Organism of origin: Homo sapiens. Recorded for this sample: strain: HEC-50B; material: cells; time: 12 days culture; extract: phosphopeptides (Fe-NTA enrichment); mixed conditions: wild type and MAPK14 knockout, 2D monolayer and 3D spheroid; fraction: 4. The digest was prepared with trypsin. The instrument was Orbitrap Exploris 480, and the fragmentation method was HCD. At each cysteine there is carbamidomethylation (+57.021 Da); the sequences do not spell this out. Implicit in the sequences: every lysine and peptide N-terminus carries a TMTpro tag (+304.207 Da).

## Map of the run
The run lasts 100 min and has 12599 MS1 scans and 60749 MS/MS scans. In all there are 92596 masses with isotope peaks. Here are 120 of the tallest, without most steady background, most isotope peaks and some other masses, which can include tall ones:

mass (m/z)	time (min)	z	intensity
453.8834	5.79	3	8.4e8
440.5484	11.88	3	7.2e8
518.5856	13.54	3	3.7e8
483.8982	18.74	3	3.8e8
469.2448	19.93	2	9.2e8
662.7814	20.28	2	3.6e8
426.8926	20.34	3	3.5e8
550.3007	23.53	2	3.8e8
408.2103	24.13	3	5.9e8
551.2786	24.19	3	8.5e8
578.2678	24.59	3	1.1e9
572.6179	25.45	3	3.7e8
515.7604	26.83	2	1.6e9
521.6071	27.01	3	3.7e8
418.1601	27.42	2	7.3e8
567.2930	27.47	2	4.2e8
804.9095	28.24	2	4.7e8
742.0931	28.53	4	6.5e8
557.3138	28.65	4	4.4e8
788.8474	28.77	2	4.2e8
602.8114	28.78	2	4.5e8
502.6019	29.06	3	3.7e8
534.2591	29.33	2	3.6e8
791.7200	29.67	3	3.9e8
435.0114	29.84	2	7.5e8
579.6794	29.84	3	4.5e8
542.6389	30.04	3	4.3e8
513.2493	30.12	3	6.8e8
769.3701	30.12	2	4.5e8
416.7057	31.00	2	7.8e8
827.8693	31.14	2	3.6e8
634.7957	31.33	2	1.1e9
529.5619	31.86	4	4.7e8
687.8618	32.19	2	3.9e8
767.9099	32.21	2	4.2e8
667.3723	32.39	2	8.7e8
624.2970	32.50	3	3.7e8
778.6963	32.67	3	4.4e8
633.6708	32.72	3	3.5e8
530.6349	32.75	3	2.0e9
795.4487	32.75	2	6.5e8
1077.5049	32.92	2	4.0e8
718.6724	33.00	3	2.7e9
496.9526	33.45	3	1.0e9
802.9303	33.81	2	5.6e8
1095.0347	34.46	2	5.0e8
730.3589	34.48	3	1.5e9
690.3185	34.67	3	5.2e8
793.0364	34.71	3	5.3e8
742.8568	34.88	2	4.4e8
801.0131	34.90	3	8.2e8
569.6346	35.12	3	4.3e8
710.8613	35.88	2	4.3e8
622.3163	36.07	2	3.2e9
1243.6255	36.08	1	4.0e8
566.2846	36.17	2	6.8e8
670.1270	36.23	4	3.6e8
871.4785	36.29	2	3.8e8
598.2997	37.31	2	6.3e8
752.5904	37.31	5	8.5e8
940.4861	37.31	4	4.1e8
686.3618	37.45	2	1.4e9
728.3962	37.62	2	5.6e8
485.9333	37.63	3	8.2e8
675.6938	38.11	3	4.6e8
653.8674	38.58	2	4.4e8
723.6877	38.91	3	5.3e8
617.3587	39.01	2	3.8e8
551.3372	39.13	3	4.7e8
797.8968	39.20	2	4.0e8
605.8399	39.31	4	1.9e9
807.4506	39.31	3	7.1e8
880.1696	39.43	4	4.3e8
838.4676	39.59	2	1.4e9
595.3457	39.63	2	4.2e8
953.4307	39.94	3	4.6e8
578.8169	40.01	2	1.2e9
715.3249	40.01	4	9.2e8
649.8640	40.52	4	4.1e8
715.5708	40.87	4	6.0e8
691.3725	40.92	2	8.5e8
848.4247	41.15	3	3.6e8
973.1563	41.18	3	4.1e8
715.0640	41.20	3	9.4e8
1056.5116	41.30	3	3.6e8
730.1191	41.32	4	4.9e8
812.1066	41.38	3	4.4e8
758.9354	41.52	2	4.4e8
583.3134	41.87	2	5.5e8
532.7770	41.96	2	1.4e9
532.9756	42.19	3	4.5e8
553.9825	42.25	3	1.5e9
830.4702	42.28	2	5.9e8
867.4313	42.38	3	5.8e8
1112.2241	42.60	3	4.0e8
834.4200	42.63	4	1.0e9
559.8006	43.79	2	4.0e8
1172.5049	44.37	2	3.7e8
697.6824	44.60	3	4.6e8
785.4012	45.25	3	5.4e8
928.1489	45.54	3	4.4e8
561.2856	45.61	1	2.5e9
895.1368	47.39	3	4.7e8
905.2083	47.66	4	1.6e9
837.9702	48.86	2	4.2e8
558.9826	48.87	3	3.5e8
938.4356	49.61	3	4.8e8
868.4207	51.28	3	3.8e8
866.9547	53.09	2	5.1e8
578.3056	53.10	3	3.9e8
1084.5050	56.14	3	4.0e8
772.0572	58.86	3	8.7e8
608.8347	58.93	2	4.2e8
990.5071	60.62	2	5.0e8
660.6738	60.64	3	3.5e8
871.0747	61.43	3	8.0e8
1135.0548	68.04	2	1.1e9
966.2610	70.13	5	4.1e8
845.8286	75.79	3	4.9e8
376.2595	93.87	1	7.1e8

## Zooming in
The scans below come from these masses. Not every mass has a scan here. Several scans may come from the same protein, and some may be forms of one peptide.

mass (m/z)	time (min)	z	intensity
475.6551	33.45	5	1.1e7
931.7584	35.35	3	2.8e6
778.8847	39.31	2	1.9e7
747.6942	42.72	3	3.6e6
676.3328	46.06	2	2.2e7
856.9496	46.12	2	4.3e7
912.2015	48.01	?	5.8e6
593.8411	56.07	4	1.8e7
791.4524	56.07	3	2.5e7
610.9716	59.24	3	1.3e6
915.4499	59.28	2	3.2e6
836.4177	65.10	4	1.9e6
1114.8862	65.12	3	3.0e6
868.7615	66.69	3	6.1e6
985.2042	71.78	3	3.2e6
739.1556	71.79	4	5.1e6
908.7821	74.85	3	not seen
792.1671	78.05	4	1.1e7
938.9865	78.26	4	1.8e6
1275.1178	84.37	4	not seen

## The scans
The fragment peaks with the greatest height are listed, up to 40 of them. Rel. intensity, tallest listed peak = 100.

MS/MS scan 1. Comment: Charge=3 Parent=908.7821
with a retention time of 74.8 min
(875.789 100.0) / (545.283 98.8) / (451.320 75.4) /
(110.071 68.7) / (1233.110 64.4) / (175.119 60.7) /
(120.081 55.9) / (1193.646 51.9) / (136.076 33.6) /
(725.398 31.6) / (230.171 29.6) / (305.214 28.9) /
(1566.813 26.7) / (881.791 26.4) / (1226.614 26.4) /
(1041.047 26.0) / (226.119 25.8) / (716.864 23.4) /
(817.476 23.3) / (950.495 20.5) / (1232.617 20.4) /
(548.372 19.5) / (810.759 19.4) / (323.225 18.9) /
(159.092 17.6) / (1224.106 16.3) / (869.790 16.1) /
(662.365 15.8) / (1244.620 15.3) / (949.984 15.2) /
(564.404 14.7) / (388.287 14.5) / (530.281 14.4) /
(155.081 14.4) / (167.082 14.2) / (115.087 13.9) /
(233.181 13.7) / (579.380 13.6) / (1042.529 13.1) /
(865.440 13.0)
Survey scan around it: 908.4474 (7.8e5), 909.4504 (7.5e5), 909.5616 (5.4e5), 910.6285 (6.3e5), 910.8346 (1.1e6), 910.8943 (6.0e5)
Fragment assignments: Imm-F = 120.08; Imm-Y = 136.08; Imm-W = 159.09; y1 = 175.12; internal PQ = 226.12; whole tag = 305.21; b6^2 = 530.28; y4 = 545.28; b9^2 = 716.86; precursor-98^3 = 875.79; b14^2 = 949.98; b16-98^2 = 1041.05; b6-17 = 1042.53; y11-98 = 1193.65; y14-98 = 1566.81
Suggested sequence: SFSNYRPFEPQALGLS[+79.9663]PSWR isolated at M+1 (fairly confident, 85%)

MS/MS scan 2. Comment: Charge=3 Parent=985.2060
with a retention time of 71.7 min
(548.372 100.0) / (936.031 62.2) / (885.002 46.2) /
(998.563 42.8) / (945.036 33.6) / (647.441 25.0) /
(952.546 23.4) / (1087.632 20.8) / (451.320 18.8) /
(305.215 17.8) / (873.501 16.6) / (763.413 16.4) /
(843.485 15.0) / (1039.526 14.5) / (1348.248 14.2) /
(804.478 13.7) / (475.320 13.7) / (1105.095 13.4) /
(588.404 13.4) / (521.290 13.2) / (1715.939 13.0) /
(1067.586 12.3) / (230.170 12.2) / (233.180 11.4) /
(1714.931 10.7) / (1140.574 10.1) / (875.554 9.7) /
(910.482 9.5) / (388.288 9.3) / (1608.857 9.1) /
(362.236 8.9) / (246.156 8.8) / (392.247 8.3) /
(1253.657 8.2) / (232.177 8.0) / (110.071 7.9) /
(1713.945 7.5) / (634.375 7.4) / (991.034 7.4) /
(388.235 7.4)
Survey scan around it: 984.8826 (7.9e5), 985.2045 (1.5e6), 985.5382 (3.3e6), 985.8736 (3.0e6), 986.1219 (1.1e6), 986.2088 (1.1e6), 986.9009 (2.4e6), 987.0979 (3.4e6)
Fragment assignments: whole tag = 305.22; b1 = 392.25; y1 = 451.32; b2 = 521.29; y2 = 548.37; b3 = 634.38; y3 = 647.44; b4 = 763.41; b9^2 = 843.49; y5 = 875.55; b10-98^2 = 885.00; b5 = 910.48; precursor-98^3 = 952.55; b12-98^2 = 991.03; b6 = 1039.53; y7 = 1087.63; b14-98^2 = 1105.10; b7 = 1140.57; b8 = 1253.66
Suggested sequence: SELEFETLKT[+79.9663]PDIDVPK (confident, 99%)

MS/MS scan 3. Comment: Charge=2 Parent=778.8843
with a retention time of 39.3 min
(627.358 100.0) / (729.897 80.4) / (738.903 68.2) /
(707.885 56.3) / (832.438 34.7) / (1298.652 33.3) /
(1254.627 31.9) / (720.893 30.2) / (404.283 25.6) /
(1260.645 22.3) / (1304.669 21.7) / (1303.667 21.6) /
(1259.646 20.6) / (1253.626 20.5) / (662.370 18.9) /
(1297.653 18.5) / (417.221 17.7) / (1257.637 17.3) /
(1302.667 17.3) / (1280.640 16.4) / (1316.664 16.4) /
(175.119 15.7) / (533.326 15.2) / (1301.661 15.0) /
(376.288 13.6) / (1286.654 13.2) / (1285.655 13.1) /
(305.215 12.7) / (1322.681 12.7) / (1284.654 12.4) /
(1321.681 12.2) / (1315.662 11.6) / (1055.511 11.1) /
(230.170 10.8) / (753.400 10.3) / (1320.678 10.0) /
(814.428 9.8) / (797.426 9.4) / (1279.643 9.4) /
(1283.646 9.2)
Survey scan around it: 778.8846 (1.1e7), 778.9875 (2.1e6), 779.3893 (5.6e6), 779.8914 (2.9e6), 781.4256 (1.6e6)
Fragment assignments: y1 = 175.12; whole tag = 305.22; a1 = 376.29; b1 = 404.28; y4 = 417.22; b2 = 533.33; y6 = 627.36; b3 = 662.37; precursor-98^2 = 729.90; y8-98 = 797.43; b5-98 = 832.44; y10-98 = 1055.51
Suggested sequence: VEETS[+79.9663]PLGNAR (fairly confident, 95%); else VEET[+79.9663]SPLGNAR (doubtful, 5%)
The doubt is over which residue is modified.

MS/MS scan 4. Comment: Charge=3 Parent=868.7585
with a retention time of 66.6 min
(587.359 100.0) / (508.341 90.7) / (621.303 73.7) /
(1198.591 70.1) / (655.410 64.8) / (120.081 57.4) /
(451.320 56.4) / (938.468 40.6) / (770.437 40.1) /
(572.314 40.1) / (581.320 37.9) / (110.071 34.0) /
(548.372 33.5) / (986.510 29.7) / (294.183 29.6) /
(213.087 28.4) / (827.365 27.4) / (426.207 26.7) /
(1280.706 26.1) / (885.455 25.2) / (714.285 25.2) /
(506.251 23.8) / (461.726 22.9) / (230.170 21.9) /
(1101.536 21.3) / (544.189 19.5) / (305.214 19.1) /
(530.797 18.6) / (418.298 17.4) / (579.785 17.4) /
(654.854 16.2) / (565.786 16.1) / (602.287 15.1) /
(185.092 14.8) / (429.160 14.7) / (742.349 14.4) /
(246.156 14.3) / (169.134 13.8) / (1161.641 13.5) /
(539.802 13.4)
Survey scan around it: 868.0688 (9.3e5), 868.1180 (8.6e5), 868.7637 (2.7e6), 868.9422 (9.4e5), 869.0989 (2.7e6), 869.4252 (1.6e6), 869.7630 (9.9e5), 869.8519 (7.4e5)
Fragment assignments: Imm-F = 120.08; internal PS = 185.09; internal PD = 213.09; b3-98^2 = 294.18; whole tag = 305.21; b5-18^2 = 426.21; internal PDTD = 429.16; y1 = 451.32; b6-18^2 = 461.73; b7^2 = 506.25; y2 = 508.34; b8-98^2 = 530.80; internal PDTDD = 544.19; b8^2 = 579.79; b9-98^2 = 581.32; b3-98 = 587.36; b9-18^2 = 621.30; b10-98^2 = 654.85; y3 = 655.41; y4 = 770.44; y6 = 986.51; y7 = 1101.54; b9-98 = 1161.64; y8 = 1198.59
Suggested sequence: RGS[+79.9663]PSAAFTFPDTDDFGK (confident, 98%)

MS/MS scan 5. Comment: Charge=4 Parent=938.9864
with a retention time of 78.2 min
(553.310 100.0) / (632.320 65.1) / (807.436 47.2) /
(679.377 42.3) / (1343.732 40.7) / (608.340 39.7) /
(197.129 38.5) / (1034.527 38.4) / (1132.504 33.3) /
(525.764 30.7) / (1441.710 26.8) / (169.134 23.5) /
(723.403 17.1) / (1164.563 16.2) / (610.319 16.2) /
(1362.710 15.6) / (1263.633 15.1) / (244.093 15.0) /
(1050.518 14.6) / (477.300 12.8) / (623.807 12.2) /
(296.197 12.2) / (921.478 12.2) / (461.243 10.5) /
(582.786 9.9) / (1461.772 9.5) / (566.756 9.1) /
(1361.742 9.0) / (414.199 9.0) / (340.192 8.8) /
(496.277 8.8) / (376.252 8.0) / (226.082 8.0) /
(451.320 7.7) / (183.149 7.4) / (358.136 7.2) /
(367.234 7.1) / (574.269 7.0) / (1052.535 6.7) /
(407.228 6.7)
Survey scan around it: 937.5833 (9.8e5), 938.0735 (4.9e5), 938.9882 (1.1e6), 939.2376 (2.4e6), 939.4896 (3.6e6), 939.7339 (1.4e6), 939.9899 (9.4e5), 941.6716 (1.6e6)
Fragment assignments: internal PV-28 = 169.13; internal PV = 197.13; internal NE-18 = 226.08; internal NE = 244.09; internal PVV = 296.20; internal NEN = 358.14; internal PVVA = 367.23; b1 = 376.25; internal VAEN = 414.20; b2 = 477.30; internal PVVAE = 496.28; y5 = 553.31; y10^2 = 566.76; b3 = 608.34; internal PVVAEN = 610.32; b4 = 679.38; b5 = 807.44; b6 = 921.48; y10-98 = 1034.53; b7 = 1050.52; y10 = 1132.50; b8 = 1164.56; b9 = 1263.63; y13-98 = 1343.73; b10 = 1362.71; y13 = 1441.71; b11 = 1461.77
Suggested sequence: ATMAQNENVVVQPVVAENIPVIPLSDS[+79.9663]PPPSR (leaning, 75%); else ATMAQNENVVVQPVVAENIPVIPLS[+79.9663]DSPPPSR (doubtful, 10%)
The doubt is over which residue is modified.

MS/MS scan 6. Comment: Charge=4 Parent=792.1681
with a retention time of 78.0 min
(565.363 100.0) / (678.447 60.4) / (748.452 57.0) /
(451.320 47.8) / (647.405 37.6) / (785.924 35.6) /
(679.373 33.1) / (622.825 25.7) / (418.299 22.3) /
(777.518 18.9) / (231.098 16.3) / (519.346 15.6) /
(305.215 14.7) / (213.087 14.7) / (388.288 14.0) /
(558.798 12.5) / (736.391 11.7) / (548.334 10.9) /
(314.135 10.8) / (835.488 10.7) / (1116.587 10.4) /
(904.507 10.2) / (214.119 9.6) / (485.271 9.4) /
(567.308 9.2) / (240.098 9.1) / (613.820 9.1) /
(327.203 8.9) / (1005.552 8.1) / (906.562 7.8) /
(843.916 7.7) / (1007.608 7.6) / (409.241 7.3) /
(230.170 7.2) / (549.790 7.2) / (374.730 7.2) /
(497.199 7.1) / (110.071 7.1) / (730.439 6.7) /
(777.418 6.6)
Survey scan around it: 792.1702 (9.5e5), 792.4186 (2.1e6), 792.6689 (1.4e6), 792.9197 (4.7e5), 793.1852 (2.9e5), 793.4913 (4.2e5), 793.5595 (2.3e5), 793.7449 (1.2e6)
Fragment assignments: internal TE-18 = 213.09; internal NV = 214.12; internal TE = 231.10; whole tag = 305.22; internal LNV = 327.20; b1 = 418.30; y1 = 451.32; b2 = 519.35; y2-17 = 548.33; y2 = 565.36; b3 = 647.41; y3 = 678.45; b4-18 = 730.44; b4 = 748.45; y4 = 777.52; b5 = 835.49; b6-98 = 904.51; y5 = 906.56; b7-98 = 1005.55; y6 = 1007.61
Suggested sequence: LTQTSS[+79.9663]TEQLNVLETETEVLNK (tentative, 60%); else LTQTS[+79.9663]STEQLNVLETETEVLNK (doubtful, 20%); else LTQTSST[+79.9663]EQLNVLETETEVLNK (doubtful, 15%)
The doubt is over which residue is modified.

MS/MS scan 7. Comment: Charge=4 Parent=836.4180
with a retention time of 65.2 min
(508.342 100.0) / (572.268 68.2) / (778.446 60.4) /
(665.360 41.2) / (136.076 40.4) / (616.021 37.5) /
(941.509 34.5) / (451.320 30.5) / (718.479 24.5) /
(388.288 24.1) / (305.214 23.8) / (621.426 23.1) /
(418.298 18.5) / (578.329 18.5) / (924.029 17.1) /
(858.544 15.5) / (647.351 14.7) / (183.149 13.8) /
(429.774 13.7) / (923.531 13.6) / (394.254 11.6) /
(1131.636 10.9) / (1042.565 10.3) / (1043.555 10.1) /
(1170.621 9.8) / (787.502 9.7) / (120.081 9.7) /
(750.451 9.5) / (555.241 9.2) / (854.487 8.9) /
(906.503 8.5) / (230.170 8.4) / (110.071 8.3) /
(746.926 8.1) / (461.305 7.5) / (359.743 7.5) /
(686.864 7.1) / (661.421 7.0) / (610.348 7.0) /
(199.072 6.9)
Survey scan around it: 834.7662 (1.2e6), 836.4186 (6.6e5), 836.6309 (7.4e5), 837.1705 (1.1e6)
Fragment assignments: Imm-Y = 136.08; whole tag = 305.21; y4^2 = 359.74; y5-98^2 = 394.25; b1 = 418.30; y6-98^2 = 429.77; y1 = 451.32; y2 = 508.34; b2 = 578.33; y3 = 621.43; b3-18 = 647.35; b3 = 665.36; y4 = 718.48; a4 = 750.45; b4 = 778.45; y5-98 = 787.50; y6-98 = 858.54; b5 = 941.51; b6 = 1042.57; y9-98 = 1131.64; b7 = 1170.62
Suggested sequence: ICSIYTQSGENSLVQEGSEAS[+79.9663]PIGK (confident, 99%)

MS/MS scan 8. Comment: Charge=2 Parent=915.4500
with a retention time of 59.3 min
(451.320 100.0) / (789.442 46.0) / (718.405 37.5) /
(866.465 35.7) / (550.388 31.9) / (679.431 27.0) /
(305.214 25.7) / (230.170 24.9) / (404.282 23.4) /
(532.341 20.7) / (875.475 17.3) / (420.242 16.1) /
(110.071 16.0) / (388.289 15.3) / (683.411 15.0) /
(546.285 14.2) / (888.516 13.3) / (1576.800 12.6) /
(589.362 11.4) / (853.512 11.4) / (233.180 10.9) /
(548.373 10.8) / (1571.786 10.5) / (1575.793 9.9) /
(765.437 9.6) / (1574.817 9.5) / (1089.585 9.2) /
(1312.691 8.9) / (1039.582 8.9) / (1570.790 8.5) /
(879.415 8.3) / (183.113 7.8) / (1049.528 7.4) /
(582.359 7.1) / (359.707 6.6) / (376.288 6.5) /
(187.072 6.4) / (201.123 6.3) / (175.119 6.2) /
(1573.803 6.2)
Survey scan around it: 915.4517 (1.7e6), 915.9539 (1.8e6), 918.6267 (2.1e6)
Fragment assignments: whole tag = 305.21; b1 = 420.24; y1 = 451.32; b3-98 = 546.29; y2 = 582.36; y3 = 683.41; y5 = 853.51; precursor-98^2 = 866.47; b6-98 = 879.42; y7 = 1039.58; b8-98 = 1049.53; y10-98 = 1312.69
Suggested sequence: DGS[+79.9663]FGEGLTMK (confident, 99%)

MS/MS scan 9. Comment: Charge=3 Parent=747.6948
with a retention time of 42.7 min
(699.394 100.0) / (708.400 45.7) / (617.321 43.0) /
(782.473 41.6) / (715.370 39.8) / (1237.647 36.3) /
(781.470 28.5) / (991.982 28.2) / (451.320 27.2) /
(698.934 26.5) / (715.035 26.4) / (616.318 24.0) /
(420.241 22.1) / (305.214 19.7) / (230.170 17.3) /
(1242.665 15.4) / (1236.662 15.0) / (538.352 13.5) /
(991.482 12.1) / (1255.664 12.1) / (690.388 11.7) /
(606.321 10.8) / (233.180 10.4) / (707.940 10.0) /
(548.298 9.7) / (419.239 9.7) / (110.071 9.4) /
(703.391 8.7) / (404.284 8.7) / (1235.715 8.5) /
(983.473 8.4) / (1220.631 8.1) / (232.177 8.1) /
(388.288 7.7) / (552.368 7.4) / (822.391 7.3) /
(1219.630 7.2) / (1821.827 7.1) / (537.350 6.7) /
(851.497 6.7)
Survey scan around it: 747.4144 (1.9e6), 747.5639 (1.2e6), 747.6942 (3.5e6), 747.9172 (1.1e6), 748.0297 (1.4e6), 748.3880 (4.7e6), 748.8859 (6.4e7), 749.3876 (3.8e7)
Fragment assignments: whole tag = 305.21; y1 = 451.32; y2 = 552.37; b2 = 606.32; precursor-98^3 = 715.04; precursor-98^3 iso1 = 715.37; b4 = 822.39
Suggested sequence: WDSES[+79.9663]NSERDVTK (tentative, 40%); else WDSESNS[+79.9663]ERDVTK (doubtful, 35%); else WDS[+79.9663]ESNSERDVTK (doubtful, 10%)
The doubt is over which residue is modified.

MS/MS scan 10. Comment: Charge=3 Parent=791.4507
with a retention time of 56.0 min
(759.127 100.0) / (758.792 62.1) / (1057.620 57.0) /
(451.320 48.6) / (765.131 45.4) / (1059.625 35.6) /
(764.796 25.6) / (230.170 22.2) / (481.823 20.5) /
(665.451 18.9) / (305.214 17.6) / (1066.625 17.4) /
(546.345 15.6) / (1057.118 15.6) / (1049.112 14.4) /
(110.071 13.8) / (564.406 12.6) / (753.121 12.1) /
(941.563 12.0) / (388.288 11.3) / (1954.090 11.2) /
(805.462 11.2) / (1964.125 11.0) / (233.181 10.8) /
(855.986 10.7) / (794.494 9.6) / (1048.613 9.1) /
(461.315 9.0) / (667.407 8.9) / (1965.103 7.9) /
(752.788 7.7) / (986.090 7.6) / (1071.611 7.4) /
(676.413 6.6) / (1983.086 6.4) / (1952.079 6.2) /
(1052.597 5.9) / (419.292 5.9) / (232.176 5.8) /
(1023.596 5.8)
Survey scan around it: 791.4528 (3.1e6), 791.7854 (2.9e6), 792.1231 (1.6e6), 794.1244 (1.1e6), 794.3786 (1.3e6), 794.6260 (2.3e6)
Fragment assignments: whole tag = 305.21; y1 = 451.32; b1 = 461.32; b3-98^2 = 481.82; b4-98^2 = 546.35; y2 = 564.41; y3 = 665.45; b6-98^2 = 667.41; precursor-98^3 = 758.79; precursor-98^3 iso1 = 759.13; y4 = 794.49; b8-98^2 = 805.46; b9-98^2 = 855.99; y5 = 941.56; y6-18 = 1052.60
Suggested sequence: RKS[+79.9663]ELEFETLK (confident, 99%)

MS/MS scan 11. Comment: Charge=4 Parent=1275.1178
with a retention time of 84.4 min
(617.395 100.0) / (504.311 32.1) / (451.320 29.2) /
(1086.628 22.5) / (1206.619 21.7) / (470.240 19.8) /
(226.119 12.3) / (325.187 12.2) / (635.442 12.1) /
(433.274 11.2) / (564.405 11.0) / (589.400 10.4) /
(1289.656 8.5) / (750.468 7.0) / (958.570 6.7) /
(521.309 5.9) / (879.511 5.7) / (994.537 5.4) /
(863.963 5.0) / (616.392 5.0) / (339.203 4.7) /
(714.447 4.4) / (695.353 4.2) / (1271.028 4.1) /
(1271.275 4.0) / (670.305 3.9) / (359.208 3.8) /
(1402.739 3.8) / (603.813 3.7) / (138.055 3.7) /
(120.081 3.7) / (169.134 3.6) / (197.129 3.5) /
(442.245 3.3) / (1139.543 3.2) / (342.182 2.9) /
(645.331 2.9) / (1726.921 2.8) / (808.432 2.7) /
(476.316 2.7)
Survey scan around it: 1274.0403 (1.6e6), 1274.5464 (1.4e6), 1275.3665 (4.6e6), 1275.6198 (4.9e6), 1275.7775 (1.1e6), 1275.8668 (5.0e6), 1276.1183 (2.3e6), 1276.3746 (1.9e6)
Fragment assignments: Imm-F = 120.08; internal PV-28 = 169.13; internal PV = 197.13; internal QP = 226.12; internal PVQ = 325.19; internal PQI = 339.20; internal PPF = 342.18; b1 = 433.27; y1 = 451.32; internal PPFQ = 470.24; a2 = 476.32; b2 = 504.31; y2 = 564.41; a3 = 589.40; y8^2 = 603.81; b3 = 617.40; y3 = 635.44; y9-98^2 = 645.33; internal PQITDD = 670.31; internal PPFQPQ = 695.35; b4 = 714.45; y4 = 750.47; y13-98^2 = 863.96; y5 = 879.51; b6 = 958.57; y6 = 994.54; b7 = 1086.63; y8 = 1206.62; y9-98 = 1289.66; y10-98 = 1402.74; y13-98 = 1726.92
Suggested sequence: QALPPFQPQITDDYGLDNFDTQFTSEPVQLT[+79.9663]PDDEDAIK (fairly confident, 90%)

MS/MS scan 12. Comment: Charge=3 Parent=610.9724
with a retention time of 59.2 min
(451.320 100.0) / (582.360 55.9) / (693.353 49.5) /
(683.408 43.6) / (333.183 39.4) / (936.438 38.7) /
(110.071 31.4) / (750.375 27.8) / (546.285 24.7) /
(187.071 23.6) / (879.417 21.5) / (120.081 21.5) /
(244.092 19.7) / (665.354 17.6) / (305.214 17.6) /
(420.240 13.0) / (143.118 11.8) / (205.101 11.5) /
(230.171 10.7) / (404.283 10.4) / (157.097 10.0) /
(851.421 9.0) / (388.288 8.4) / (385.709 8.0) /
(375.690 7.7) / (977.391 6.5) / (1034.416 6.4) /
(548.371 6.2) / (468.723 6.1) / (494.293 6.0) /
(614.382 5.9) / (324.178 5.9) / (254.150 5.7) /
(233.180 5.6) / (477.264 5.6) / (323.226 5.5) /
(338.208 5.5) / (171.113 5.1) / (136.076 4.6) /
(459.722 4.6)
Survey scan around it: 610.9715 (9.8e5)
Fragment assignments: Imm-F = 120.08; internal GL-28 = 143.12; internal GL = 171.11; internal GE = 187.07; internal GEG = 244.09; whole tag = 305.21; b1 = 420.24; y1 = 451.32; b2 = 477.26; b3-98 = 546.29; y2 = 582.36; y3 = 683.41; b4-98 = 693.35; b5-98 = 750.38; b6-98 = 879.42; b7-98 = 936.44; b6 = 977.39; b7 = 1034.42
Suggested sequence: DGS[+79.9663]FGEGLTMK isolated at M+1 (confident, 99%)

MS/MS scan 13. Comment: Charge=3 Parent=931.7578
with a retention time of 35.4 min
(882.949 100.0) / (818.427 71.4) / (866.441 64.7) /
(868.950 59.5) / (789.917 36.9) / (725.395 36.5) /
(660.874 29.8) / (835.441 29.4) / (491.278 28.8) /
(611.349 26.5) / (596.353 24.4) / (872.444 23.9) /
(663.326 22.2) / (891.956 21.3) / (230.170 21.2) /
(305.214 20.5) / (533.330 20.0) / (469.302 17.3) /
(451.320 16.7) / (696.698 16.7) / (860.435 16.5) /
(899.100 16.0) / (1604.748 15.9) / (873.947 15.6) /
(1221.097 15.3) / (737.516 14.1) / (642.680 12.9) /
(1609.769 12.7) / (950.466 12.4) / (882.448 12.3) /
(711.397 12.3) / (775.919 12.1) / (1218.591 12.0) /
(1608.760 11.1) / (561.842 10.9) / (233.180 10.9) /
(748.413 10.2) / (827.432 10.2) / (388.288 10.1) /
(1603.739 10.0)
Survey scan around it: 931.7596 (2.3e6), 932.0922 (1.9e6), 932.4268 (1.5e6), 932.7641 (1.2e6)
Fragment assignments: whole tag = 305.21; y1 = 451.32; b2 = 491.28; y2 = 611.35; b4 = 663.33; y3 = 748.41; y4 = 835.44; precursor-98^3 = 899.10; y5 = 950.47
Suggested sequence: ADGDS[+79.9663]KGS[+79.9663]EEVDSHCK (fairly confident, 90%)

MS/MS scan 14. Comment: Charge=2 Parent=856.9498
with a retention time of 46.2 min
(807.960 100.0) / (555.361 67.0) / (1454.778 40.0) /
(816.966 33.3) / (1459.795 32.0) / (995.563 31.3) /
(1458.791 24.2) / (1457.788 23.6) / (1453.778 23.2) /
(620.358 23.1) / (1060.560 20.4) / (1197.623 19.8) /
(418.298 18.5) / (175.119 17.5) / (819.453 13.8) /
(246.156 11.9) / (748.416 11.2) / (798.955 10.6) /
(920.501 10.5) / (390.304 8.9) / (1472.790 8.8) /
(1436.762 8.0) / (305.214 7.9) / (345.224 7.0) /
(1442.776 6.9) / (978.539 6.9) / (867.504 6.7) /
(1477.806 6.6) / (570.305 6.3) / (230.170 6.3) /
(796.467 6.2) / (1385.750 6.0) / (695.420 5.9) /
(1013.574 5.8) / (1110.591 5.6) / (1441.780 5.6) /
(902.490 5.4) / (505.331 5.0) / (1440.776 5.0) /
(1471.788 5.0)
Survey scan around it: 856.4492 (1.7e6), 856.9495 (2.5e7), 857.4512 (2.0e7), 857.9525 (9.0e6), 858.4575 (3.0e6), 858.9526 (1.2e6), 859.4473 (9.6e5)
Fragment assignments: y1 = 175.12; y2 = 246.16; whole tag = 305.21; y3 = 345.22; a1 = 390.30; b1 = 418.30; b2 = 505.33; y5 = 555.36; b3 = 620.36; y7-98 = 695.42; b4 = 748.42; y8-98 = 796.47; precursor-98^2 = 807.96; b5 = 819.45; y9-98 = 867.50; b6-18 = 902.49; b6 = 920.50; y10-98 = 995.56; b8-98 = 1060.56; y11-98 = 1110.59; y12-98 = 1197.62
Suggested sequence: LSDQATAS[+79.9663]PIVAR (confident, 99%)

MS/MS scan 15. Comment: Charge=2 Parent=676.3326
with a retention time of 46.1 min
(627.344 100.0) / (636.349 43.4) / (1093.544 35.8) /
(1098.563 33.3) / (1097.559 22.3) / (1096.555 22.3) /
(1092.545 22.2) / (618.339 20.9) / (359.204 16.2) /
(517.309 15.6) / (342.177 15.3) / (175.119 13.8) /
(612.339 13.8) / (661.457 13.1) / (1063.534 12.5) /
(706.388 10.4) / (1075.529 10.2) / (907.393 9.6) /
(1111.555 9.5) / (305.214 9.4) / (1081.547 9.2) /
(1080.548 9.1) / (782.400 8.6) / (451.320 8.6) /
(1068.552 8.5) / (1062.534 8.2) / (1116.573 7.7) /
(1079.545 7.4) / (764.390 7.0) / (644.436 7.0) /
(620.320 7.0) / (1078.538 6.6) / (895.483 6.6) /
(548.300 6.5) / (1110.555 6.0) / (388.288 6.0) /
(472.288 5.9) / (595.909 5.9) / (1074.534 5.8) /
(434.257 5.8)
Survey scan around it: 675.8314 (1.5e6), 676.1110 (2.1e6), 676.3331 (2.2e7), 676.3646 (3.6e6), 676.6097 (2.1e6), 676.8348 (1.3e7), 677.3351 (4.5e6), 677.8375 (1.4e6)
Fragment assignments: y1 = 175.12; whole tag = 305.21; y3-17 = 342.18; y3 = 359.20; y4 = 472.29; b3-98 = 548.30; precursor-98^2 = 627.34; y6 = 706.39; b5-98 = 782.40; b6-98 = 895.48
Suggested sequence: S[+79.9663]SSFSLPSR (tentative, 45%); else SSS[+79.9663]FSLPSR (doubtful, 30%); else SS[+79.9663]SFSLPSR (doubtful, 25%)
The doubt is over which residue is modified.

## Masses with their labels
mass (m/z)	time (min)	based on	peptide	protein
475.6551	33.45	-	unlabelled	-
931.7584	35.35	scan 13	ADGDS[+79.9663]KGS[+79.9663]EEVDSHCK	LAS1L
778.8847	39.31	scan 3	VEETS[+79.9663]PLGNAR (site uncertain)	NKTR
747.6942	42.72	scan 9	WDSES[+79.9663]NSERDVTK (site uncertain)	NKTR
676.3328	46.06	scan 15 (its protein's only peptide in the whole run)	S[+79.9663]SSFSLPSR (site uncertain)	FAM53B (rests on one peptide)
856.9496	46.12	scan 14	LSDQATAS[+79.9663]PIVAR	WDR44
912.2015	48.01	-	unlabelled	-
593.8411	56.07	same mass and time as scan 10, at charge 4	RKS[+79.9663]ELEFETLK	WDR44
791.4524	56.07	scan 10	RKS[+79.9663]ELEFETLK	WDR44
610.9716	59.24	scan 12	DGS[+79.9663]FGEGLTMK isolated at M+1	TTC7A
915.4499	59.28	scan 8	DGS[+79.9663]FGEGLTMK	TTC7A
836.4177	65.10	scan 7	ICSIYTQSGENSLVQEGSEAS[+79.9663]PIGK	LAS1L
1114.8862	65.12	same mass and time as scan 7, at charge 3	ICSIYTQSGENSLVQEGSEAS[+79.9663]PIGK	LAS1L
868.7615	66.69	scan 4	RGS[+79.9663]PSAAFTFPDTDDFGK	TTC7A
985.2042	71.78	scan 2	SELEFETLKT[+79.9663]PDIDVPK	WDR44
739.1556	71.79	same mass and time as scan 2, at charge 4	SELEFETLKT[+79.9663]PDIDVPK	WDR44
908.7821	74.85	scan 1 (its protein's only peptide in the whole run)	SFSNYRPFEPQALGLS[+79.9663]PSWR isolated at M+1	SEPHS2 (rests on one peptide)
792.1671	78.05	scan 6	LTQTSS[+79.9663]TEQLNVLETETEVLNK (site uncertain)	WDR44
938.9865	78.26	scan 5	ATMAQNENVVVQPVVAENIPVIPLSDS[+79.9663]PPPSR (site uncertain)	NKTR
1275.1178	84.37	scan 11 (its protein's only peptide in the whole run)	QALPPFQPQITDDYGLDNFDTQFTSEPVQLT[+79.9663]PDDEDAIK	PRKCZ (rests on one peptide)

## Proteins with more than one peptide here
- Scans 2, 6, 10 and 14: 4 peptides of WD repeat-containing protein 44 (WDR44, Q5JSH3). These scans cover residues 89-101, 157-178 and 260-278 of its 913 residues.
- Scans 3, 5 and 9: 3 peptides of NK-tumor recognition protein (NKTR, P30414). These scans cover residues 587-618, 885-897 and 1142-1152 of its 1462 residues.
- Scans 4, 8 and 12: 2 peptides of Tetratricopeptide repeat protein 7A (TTC7A, Q9ULT0). These scans cover residues 49-66 and 645-655 of its 858 residues.
- Scans 7 and 13: 2 peptides of Ribosomal biogenesis protein LAS1L (LAS1L, Q9Y4W2). These scans cover residues 242-257 and 503-527 of its 734 residues.